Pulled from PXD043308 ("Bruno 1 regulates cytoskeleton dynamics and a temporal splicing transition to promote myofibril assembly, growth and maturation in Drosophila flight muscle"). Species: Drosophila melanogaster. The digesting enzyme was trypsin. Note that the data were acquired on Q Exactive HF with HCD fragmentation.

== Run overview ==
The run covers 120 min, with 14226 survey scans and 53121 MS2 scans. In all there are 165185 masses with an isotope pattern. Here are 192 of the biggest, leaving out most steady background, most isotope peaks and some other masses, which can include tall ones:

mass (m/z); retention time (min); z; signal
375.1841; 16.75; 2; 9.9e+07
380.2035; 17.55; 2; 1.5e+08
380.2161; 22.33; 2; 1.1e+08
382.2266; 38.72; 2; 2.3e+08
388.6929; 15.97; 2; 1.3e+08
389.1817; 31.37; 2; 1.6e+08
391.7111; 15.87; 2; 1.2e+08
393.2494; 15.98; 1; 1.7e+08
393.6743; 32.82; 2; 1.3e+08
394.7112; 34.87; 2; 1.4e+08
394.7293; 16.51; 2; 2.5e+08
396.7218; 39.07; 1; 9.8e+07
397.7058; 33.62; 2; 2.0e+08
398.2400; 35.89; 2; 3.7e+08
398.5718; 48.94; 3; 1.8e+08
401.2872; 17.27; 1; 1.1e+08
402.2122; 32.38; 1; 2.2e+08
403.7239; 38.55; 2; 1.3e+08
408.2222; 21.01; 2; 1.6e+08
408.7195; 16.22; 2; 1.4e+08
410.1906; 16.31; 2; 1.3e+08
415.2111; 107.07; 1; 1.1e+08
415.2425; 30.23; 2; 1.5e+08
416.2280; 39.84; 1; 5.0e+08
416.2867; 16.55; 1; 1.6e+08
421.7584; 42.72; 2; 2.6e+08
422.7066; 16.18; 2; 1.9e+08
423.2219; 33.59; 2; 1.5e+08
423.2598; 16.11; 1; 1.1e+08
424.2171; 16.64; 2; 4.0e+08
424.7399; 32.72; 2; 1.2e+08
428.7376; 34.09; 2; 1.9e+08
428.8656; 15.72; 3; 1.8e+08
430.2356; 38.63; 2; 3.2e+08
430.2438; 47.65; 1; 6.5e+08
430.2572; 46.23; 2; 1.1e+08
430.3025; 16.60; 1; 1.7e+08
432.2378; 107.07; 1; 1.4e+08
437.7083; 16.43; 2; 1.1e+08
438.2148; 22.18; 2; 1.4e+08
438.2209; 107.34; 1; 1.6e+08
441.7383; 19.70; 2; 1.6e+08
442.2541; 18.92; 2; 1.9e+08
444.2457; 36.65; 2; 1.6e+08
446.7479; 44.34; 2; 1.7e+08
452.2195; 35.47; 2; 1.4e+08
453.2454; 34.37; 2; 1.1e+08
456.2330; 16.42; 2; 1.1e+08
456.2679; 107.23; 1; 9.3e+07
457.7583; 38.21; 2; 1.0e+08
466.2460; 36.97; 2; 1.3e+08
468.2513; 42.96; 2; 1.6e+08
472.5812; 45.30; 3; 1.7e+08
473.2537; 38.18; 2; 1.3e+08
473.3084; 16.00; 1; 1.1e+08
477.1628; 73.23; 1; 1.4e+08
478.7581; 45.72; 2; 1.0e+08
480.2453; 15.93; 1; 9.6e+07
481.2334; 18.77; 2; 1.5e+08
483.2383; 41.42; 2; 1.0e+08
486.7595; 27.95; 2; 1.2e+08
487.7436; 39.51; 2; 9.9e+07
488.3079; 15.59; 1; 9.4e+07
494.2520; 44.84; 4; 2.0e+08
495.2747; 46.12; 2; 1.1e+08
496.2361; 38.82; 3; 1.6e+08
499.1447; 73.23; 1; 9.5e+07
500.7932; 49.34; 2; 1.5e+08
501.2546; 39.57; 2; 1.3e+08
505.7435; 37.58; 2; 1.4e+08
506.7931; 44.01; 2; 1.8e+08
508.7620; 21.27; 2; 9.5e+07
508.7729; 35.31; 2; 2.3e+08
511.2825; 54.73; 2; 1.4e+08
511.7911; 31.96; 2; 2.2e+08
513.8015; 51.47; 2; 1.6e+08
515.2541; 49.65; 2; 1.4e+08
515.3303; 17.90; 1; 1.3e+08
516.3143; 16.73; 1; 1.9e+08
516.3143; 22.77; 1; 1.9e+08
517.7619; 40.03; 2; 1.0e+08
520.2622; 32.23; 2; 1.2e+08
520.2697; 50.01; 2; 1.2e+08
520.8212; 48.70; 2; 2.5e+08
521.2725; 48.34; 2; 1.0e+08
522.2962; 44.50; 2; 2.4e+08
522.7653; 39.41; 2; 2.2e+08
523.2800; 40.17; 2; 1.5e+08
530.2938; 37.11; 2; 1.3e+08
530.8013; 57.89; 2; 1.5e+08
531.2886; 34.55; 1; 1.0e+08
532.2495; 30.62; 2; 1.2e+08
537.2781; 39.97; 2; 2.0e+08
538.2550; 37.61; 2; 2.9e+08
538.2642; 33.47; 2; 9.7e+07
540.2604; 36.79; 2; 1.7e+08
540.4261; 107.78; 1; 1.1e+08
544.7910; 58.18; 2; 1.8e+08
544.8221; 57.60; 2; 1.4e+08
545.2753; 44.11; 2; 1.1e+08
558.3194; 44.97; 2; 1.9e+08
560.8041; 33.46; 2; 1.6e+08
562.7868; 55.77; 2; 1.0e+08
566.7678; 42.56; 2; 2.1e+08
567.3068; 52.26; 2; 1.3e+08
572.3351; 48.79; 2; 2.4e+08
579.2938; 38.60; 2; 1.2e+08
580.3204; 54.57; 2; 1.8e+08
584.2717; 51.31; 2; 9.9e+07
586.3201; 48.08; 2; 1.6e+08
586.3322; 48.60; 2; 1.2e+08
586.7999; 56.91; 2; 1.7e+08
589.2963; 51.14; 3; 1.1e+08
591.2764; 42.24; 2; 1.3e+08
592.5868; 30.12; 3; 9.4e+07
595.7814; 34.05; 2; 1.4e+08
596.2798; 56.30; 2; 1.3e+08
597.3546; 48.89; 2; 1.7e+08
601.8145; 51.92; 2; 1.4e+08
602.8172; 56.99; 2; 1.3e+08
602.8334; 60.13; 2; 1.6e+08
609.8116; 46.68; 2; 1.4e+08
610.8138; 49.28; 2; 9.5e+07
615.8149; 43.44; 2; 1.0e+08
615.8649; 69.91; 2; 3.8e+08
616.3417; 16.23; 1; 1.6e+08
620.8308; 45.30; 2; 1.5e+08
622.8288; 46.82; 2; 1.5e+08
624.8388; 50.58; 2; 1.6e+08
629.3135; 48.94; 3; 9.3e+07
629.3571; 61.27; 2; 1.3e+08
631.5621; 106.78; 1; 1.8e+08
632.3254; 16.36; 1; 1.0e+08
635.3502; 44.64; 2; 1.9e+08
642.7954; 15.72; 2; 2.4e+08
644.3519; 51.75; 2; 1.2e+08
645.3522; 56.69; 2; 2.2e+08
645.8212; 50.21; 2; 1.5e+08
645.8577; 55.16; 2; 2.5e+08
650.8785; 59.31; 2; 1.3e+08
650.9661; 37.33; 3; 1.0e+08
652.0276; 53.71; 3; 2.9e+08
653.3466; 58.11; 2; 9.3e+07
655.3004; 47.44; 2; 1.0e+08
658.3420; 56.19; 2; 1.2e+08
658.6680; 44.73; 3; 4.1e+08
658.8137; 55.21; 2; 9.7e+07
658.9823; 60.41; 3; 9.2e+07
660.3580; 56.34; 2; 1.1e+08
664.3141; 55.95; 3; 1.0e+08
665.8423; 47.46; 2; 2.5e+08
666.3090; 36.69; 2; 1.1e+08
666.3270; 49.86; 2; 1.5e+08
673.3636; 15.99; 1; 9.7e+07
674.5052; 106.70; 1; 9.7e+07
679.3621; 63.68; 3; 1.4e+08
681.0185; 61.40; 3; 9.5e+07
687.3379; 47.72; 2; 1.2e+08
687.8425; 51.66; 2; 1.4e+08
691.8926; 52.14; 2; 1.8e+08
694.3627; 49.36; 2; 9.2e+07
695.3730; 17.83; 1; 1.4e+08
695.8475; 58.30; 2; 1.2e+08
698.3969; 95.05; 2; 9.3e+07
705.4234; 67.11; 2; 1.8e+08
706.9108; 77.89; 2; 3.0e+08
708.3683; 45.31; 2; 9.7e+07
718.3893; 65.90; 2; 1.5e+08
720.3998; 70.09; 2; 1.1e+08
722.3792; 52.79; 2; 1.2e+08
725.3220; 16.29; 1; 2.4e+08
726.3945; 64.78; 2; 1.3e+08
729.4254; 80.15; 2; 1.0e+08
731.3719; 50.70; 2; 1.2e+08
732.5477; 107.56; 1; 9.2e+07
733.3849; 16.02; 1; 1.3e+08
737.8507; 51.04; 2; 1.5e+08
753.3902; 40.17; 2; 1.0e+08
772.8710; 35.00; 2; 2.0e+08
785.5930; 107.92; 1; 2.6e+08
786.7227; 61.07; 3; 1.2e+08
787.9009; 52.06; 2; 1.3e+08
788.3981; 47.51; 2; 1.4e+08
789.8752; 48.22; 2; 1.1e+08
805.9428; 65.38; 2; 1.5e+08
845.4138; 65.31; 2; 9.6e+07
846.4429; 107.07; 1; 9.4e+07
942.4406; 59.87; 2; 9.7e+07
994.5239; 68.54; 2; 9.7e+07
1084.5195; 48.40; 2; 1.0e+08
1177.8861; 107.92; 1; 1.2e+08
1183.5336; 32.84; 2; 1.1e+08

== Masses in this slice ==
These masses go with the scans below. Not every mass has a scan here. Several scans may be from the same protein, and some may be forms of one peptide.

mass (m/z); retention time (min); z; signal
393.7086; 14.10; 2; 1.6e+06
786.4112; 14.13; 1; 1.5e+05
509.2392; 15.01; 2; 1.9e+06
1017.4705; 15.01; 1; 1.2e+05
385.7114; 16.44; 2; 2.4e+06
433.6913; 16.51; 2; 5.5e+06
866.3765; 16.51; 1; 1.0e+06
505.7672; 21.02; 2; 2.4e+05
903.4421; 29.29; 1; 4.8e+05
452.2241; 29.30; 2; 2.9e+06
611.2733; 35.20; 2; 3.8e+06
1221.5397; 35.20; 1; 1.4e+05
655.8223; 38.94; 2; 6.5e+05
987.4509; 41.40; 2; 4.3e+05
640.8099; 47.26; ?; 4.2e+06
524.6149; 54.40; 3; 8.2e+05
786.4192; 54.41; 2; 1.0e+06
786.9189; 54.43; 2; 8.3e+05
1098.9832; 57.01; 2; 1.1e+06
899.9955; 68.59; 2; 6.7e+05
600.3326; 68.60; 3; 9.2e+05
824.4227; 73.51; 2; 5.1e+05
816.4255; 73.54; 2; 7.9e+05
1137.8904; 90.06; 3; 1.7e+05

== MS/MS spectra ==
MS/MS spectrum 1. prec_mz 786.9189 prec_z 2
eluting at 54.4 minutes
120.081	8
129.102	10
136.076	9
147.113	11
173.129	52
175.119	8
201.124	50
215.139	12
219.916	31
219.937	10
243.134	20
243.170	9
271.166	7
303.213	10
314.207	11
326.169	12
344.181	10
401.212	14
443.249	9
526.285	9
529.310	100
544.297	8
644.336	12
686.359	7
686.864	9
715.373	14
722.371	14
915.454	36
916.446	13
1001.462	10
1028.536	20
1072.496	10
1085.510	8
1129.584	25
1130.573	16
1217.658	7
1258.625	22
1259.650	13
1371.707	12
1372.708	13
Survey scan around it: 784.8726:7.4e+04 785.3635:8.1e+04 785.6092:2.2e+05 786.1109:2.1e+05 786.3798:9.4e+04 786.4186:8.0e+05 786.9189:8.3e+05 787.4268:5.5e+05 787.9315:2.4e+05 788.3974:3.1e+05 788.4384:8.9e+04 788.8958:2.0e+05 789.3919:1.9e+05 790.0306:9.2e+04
Shortlist:
1. TVIETLEAADPERK at M+1 (0.99)
Source protein: Probable prefoldin subunit 2 (Pfdn2, Q9VTE5)
Peak annotations: 129.10: y1-H2O; 147.11: y1; 173.13: a2; 201.12: b2; 215.14: internal-TL; 243.13: internal-IE; 303.21: y2; 314.21: b3; 326.17: internal-IET-H2O; 344.18: internal-IET; 443.25: b4; 526.29: b5-H2O; 529.31: y4; 544.30: b5; 644.34: y5; 686.36: y12++; 686.86: y12++ isotope; 715.37: y6; 915.45: y8; 1028.54: y9; 1129.58: y10; 1258.63: y11; 1371.71: y12; 1372.71: y12 isotope

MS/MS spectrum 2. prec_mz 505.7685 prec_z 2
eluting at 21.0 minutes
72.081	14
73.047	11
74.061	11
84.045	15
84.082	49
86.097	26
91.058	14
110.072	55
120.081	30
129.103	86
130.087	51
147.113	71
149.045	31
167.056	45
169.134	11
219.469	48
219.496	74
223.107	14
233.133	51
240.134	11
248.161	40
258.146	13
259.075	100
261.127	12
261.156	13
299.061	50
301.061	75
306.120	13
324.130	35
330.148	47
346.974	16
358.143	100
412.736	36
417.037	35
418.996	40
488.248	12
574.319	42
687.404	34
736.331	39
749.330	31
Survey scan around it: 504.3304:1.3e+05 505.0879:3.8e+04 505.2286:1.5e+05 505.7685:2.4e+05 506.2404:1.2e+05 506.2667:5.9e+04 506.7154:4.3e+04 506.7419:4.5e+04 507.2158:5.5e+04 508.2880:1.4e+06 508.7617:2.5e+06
Shortlist:
1. GEHLVAEGAK (0.90)
Source protein: Probable prefoldin subunit 2 (Pfdn2, Q9VTE5)
Peak annotations: 72.08: immonium V; 84.05: immonium E-H2O; 84.08: immonium K-NH3; 86.10: immonium L/I; 110.07: immonium H; 129.10: y1-H2O; 130.09: y1-NH3; 147.11: y1; 258.15: y3-NH3; 306.12: b3-H2O; 324.13: b3; 412.74: y8++; 574.32: y6; 687.40: y7

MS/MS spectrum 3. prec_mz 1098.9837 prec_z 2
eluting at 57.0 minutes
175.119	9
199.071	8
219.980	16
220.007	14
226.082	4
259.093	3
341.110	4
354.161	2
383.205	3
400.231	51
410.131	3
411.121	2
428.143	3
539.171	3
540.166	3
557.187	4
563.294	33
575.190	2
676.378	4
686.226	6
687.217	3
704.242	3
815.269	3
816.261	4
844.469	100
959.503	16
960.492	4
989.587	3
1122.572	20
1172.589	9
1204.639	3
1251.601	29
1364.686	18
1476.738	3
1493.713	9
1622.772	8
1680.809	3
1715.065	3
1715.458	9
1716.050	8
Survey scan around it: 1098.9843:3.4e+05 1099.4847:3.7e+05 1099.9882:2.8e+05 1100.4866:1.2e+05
Shortlist:
1. ENDSEEELEYDPALYPQR (0.99)
Source protein: LD07162p (vig, Q9V426)
Peak annotations: 175.12: y1; 226.08: b2-H2O; 259.09: internal-EE; 341.11: b3-H2O; 383.21: y3-NH3; 400.23: y3; 428.14: b4-H2O; 557.19: b5-H2O; 563.29: y4; 575.19: b5; 676.38: y5; 686.23: b6-H2O; 687.22: b6-NH3; 704.24: b6; 815.27: b7-H2O; 816.26: b7-NH3; 844.47: y7; 959.50: y8; 1251.60: y10; 1364.69: y11; 1622.77: y13

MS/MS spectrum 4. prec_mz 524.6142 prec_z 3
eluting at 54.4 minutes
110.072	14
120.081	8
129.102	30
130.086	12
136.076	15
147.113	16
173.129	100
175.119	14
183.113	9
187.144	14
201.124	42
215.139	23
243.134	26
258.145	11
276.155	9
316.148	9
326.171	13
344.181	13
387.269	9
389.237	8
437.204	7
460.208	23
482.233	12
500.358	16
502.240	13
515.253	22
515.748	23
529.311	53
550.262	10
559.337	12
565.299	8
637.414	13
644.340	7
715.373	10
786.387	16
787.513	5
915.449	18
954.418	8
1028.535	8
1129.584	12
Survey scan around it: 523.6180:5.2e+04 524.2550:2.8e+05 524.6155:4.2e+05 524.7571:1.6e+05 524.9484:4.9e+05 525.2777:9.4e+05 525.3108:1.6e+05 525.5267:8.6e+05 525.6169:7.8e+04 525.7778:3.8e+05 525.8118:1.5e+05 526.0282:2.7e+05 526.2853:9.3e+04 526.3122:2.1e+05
Shortlist:
1. TVIETLEAADPERK (0.98)
Source protein: Probable prefoldin subunit 2 (Pfdn2, Q9VTE5)
Peak annotations: 129.10: y1-H2O; 130.09: y1-NH3; 147.11: y1; 173.13: a2; 183.11: b2-H2O; 187.14: internal-TL-CO; 201.12: b2; 215.14: internal-TL; 243.13: internal-IE; 326.17: internal-IET-H2O; 344.18: internal-IET; 529.31: y4; 565.30: y10++; 644.34: y5; 715.37: y6; 915.45: y8; 1028.54: y9; 1129.58: y10

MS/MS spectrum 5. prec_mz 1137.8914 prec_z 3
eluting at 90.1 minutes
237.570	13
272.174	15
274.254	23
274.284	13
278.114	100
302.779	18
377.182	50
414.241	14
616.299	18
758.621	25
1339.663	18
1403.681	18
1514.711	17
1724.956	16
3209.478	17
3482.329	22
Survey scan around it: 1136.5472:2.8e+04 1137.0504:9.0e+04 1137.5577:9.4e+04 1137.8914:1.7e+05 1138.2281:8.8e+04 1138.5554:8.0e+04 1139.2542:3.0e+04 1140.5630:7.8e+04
Shortlist:
1. YNVIENTGNLDIDLLQQLTYNLC[+57.0215]HM[+15.9949]FPR at M+1 (0.55)
Source protein: Protein argonaute-2 (AGO2, Q9VUQ5), if the peptide is right
Peak annotations: 272.17: y2; 278.11: b2; 377.18: b3; 1339.66: y22++; 1403.68: y11-CH4SO

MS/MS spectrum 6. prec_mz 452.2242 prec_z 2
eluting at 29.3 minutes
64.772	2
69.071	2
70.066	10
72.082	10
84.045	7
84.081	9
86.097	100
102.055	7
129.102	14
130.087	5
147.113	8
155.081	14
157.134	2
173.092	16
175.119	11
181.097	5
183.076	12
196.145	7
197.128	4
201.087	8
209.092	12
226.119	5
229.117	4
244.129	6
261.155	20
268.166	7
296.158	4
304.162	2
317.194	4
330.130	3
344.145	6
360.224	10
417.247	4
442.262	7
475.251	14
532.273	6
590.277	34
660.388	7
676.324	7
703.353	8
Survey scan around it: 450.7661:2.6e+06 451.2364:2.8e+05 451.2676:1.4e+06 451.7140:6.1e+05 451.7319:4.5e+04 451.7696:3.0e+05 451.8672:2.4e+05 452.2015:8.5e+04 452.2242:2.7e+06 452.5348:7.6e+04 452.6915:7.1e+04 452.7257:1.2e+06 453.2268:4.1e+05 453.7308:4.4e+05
Shortlist:
1. EAIDDVNK (0.99)
Source protein: LD07162p (vig, Q9V426)
Peak annotations: 72.08: immonium V; 84.05: immonium E-H2O; 84.08: immonium K-NH3; 86.10: immonium L/I; 102.06: a1; 129.10: y1-H2O; 130.09: y1-NH3; 147.11: y1; 173.09: a2; 183.08: b2-H2O; 201.09: b2; 229.12: internal-ID; 244.13: y2-NH3; 261.16: y2; 296.16: b3-H2O; 330.13: internal-DDV; 344.15: internal-IDD; 360.22: y3; 475.25: y4; 590.28: y5

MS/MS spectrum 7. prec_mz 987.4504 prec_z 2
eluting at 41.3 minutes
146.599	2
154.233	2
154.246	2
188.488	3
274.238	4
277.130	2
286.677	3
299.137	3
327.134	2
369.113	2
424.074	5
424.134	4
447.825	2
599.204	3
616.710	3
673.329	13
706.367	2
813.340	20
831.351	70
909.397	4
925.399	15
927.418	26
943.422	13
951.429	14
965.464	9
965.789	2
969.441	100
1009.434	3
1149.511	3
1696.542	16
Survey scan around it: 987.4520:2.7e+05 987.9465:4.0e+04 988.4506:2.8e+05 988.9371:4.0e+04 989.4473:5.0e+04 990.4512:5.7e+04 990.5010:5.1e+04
Shortlist: no confident match

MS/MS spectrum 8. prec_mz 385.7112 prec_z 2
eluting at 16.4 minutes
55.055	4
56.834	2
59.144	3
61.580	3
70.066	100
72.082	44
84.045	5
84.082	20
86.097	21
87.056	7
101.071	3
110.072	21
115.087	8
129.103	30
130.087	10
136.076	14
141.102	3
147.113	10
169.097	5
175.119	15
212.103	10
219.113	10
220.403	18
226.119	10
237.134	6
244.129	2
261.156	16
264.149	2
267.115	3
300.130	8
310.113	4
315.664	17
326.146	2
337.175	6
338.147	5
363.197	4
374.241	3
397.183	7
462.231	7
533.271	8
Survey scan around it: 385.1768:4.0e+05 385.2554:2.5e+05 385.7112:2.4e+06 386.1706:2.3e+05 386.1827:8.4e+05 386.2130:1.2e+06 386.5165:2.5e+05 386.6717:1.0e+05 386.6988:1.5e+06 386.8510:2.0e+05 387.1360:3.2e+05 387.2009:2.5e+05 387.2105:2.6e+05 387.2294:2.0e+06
Shortlist:
1. PNNALNK (0.98)
Source protein: LD07162p (vig, Q9V426)
Peak annotations: 70.07: immonium P; 84.08: immonium K-NH3; 86.10: immonium L/I; 87.06: immonium N; 129.10: y1-H2O; 130.09: y1-NH3; 147.11: y1; 212.10: b2; 244.13: y2-NH3; 261.16: y2; 300.13: internal-NNA; 326.15: b3; 374.24: y3; 397.18: b4

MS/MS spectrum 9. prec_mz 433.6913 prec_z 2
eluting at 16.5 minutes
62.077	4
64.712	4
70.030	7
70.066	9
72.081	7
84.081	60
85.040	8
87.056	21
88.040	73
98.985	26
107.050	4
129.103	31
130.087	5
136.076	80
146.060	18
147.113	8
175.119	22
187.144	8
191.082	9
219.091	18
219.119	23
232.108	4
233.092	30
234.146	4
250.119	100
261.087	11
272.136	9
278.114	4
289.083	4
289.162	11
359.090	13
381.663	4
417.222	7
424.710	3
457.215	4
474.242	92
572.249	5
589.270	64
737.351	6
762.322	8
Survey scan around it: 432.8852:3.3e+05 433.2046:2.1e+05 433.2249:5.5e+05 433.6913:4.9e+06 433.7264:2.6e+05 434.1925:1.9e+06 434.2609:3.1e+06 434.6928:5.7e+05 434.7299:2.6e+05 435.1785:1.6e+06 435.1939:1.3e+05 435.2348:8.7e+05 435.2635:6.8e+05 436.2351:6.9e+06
Shortlist:
1. NYDGQNR (0.99)
Source protein: LD07162p (vig, Q9V426)
Peak annotations: 87.06: a1; 88.04: immonium D; 136.08: immonium Y; 175.12: y1; 250.12: a2; 261.09: b2-NH3; 272.14: y2-NH3; 278.11: b2; 289.16: y2; 417.22: y3; 457.22: y4-NH3; 474.24: y4; 572.25: y5-NH3; 589.27: y5

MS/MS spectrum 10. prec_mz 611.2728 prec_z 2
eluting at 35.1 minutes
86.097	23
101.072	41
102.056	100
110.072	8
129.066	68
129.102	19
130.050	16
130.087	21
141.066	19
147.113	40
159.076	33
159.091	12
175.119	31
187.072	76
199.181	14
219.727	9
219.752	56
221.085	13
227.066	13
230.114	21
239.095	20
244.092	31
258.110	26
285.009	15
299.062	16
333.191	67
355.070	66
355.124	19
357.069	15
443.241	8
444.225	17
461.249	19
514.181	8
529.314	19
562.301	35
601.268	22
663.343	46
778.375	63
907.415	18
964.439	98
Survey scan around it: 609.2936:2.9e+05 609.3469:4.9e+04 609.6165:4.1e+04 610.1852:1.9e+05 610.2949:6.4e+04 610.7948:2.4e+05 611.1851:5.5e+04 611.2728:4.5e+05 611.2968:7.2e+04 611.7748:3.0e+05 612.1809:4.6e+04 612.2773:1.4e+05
Shortlist:
1. AGEGEDTTQWK (0.99)
Source protein: LD07162p (vig, Q9V426)
Peak annotations: 101.07: a2; 102.06: immonium E; 129.07: b2; 129.10: y1-H2O; 130.09: y1-NH3; 147.11: y1; 159.08: internal-GE-CO; 159.09: immonium W; 187.07: internal-GE; 230.11: a3; 244.09: internal-GEG; 258.11: b3; 333.19: y2; 443.24: y3-H2O; 444.23: y3-NH3; 461.25: y3; 562.30: y4; 663.34: y5; 778.38: y6; 907.42: y7; 964.44: y8

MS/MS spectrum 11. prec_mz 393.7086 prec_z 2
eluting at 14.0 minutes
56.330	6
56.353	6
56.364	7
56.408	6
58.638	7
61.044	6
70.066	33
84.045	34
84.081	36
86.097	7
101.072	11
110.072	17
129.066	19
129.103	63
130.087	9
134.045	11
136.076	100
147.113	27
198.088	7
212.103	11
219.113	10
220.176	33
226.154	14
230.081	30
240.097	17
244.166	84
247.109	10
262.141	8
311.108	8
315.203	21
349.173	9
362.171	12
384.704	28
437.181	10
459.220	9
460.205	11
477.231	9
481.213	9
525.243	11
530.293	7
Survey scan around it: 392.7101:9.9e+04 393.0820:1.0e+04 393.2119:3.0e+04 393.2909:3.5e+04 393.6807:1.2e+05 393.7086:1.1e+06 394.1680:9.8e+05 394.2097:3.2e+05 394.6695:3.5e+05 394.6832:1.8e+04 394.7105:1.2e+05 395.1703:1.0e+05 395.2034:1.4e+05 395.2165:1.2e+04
Shortlist:
1. QQNTAPK (0.99)
Source protein: LD07162p (vig, Q9V426)
Peak annotations: 70.07: immonium P; 84.05: immonium Q-NH3; 84.08: immonium K-NH3; 101.07: a1; 129.10: y1-H2O; 130.09: y1-NH3; 147.11: y1; 226.15: y2-H2O; 240.10: b2-NH3; 244.17: y2; 315.20: y3; 384.70: precursor-H2O++; 525.24: b5-H2O; 530.29: y5

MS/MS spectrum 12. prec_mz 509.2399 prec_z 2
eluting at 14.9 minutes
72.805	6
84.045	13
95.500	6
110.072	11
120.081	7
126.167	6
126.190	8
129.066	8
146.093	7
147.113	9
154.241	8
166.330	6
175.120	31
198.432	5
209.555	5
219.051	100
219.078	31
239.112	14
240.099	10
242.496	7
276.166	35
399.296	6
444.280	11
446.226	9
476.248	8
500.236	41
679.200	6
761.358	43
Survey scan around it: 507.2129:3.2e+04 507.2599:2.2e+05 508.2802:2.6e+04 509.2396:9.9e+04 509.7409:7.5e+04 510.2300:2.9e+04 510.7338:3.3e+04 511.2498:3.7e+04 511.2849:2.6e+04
Shortlist:
1. QQNGNAETR (0.85)
Source protein: LD07162p (vig, Q9V426)
Peak annotations: 84.05: immonium E-H2O; 175.12: y1; 239.11: b2-H2O; 240.10: b2-NH3; 276.17: y2; 476.25: y4; 500.24: precursor-H2O++; 761.36: y7

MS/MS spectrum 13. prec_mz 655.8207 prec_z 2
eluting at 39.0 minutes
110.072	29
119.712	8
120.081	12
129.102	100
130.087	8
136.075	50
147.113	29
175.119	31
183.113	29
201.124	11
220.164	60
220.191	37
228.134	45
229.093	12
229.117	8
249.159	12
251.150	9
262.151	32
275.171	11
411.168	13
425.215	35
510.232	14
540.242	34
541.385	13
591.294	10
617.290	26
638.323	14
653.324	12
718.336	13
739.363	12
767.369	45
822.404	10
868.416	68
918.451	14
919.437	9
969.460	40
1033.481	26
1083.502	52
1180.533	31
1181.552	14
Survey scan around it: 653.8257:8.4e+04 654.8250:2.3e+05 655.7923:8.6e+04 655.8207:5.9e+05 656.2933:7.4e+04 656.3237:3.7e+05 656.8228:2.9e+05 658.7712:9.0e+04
Shortlist:
1. INNTTNLDYSR (0.99)
Source protein: Protein argonaute-2 (AGO2, Q9VUQ5)
Peak annotations: 136.08: immonium Y; 175.12: y1; 201.12: internal-LD-CO; 228.13: b2; 229.09: internal-NN; 229.12: internal-LD; 262.15: y2; 425.22: y3; 540.24: y4; 653.32: y5; 767.37: y6; 868.42: y7; 969.46: y8; 1083.50: y9; 1180.53: y10-NH3
Probably mixed in: KFDSLTPEESR, charge 2, m/z 654.83; its peaks: 617.29: y5; 718.34: y6; 918.45: b8; 1033.48: y9

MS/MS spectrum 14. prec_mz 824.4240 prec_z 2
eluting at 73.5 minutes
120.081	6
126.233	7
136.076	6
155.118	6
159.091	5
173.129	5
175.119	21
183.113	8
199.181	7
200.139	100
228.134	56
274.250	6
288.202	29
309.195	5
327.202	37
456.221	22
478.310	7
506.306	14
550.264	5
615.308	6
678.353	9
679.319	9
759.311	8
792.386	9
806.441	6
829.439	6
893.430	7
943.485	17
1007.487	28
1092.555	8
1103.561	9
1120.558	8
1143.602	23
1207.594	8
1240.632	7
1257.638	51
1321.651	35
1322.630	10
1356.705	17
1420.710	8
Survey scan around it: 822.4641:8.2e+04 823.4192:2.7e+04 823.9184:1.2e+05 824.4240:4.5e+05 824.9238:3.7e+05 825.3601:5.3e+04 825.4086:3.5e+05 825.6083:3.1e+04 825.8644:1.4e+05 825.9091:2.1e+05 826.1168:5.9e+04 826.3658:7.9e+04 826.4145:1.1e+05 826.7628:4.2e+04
Shortlist:
1. NLVNSLNTLEM[+15.9949]DLR (0.99)
Source protein: Probable prefoldin subunit 2 (Pfdn2, Q9VTE5)
Peak annotations: 175.12: y1; 200.14: a2; 228.13: b2; 288.20: y2; 309.20: b3-H2O; 327.20: b3; 550.26: y4; 615.31: y5-CH4SO; 679.32: y5; 792.39: y6; 829.44: y7-CH4SO; 893.43: y7; 943.49: y8-CH4SO; 1007.49: y8; 1103.56: y9-NH3; 1120.56: y9; 1143.60: y10-CH4SO; 1207.59: y10; 1257.64: y11-CH4SO; 1321.65: y11; 1356.71: y12-CH4SO; 1420.71: y12

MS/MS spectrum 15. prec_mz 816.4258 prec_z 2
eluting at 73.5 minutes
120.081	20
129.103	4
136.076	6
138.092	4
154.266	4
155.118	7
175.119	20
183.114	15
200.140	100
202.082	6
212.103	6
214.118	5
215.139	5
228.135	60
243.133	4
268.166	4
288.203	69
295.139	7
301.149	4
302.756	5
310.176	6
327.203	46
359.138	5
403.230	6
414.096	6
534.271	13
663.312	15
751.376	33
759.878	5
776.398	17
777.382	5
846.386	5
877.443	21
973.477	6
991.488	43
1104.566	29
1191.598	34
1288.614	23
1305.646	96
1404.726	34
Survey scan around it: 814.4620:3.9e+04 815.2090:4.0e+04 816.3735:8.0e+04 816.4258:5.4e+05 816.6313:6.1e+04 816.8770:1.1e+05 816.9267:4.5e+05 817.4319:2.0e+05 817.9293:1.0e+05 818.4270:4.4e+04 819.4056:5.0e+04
Compared with scan 14, this peptide measures about 16.00 Da lighter. The peaks in common include scan 14's b2, b3, y1 and y2. Shifted by that mass: that scan's y4 to 534.27, y5 to 663.31, y6 to 776.40, y7 to 877.44, y8 to 991.49.
Shortlist:
1. NLVNSLNTLEMDLR (0.99)
Source protein: Probable prefoldin subunit 2 (Pfdn2, Q9VTE5)
Peak annotations: 175.12: y1; 200.14: a2; 202.08: internal-NS; 214.12: internal-VN; 215.14: internal-TL; 228.14: b2; 243.13: internal-LE; 288.20: y2; 301.15: internal-VNS; 310.18: b3-NH3; 327.20: b3; 403.23: y3; 534.27: y4; 663.31: y5; 776.40: y6; 877.44: y7; 973.48: y8-H2O; 991.49: y8; 1104.57: y9; 1191.60: y10; 1288.61: y11-NH3; 1305.65: y11; 1404.73: y12

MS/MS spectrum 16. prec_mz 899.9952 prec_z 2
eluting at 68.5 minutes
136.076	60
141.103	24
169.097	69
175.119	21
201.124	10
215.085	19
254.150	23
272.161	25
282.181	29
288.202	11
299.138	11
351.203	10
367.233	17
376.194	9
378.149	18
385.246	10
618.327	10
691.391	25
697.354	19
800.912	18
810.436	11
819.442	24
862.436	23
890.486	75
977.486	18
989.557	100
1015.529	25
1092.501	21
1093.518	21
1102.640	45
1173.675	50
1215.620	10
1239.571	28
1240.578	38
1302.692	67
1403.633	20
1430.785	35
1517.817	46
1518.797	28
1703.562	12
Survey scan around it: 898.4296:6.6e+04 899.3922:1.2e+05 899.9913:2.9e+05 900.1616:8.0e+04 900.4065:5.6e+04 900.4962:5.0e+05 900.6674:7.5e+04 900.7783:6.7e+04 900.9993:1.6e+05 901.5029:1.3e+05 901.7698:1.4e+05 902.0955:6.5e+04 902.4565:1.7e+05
Shortlist:
1. PALSQEAIVAQFQQLR (0.99)
Source protein: Probable prefoldin subunit 2 (Pfdn2, Q9VTE5)
Peak annotations: 141.10: a2; 169.10: b2; 175.12: y1; 201.12: internal-LS; 254.15: internal-ALS-H2O; 272.16: internal-ALS; 282.18: b3; 288.20: y2; 351.20: b4-H2O; 691.39: y5; 697.35: b7; 810.44: b8; 819.44: y6; 890.49: y7; 989.56: y8; 1102.64: y9; 1173.68: y10; 1430.79: y12; 1517.82: y13

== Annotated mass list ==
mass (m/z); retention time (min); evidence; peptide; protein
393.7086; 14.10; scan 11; QQNTAPK; vig
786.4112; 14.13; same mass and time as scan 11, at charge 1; QQNTAPK; vig
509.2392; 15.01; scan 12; QQNGNAETR; vig
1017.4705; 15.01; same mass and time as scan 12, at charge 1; QQNGNAETR; vig
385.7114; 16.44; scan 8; PNNALNK; vig
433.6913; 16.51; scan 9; NYDGQNR; vig
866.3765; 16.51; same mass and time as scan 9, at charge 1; NYDGQNR; vig
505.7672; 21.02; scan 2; GEHLVAEGAK; Pfdn2
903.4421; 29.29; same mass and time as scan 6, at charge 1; EAIDDVNK; vig
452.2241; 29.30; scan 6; EAIDDVNK; vig
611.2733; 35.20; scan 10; AGEGEDTTQWK; vig
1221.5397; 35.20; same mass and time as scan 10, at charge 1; AGEGEDTTQWK; vig
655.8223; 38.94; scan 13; INNTTNLDYSR; AGO2
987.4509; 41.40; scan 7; unlabelled; -
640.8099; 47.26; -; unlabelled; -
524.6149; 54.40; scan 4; TVIETLEAADPERK; Pfdn2
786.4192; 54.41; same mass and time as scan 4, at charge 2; TVIETLEAADPERK; Pfdn2
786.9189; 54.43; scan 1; TVIETLEAADPERK at M+1; Pfdn2
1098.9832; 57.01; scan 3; ENDSEEELEYDPALYPQR; vig
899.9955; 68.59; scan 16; PALSQEAIVAQFQQLR; Pfdn2
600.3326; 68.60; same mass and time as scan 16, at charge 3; PALSQEAIVAQFQQLR; Pfdn2
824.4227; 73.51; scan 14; NLVNSLNTLEM[+15.9949]DLR; Pfdn2
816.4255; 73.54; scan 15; NLVNSLNTLEMDLR; Pfdn2
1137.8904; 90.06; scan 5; YNVIENTGNLDIDLLQQLTYNLC[+57.0215]HM[+15.9949]FPR at M+1 (uncertain); AGO2, if the peptide is right

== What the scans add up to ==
- Scans 1, 2, 4, 14, 15 and 16: 4 peptides of Probable prefoldin subunit 2 (Pfdn2, Q9VTE5). These scans cover residues 8-23, 28-41, 45-58 and 117-126 of its 143 residues.
- Scans 3, 6, 8, 9, 10, 11 and 12: 7 peptides of LD07162p (vig, Q9V426). These scans cover residues 88-94, 159-167, 211-217, 251-258, 317-327, 339-356 and 473-479 of its 490 residues.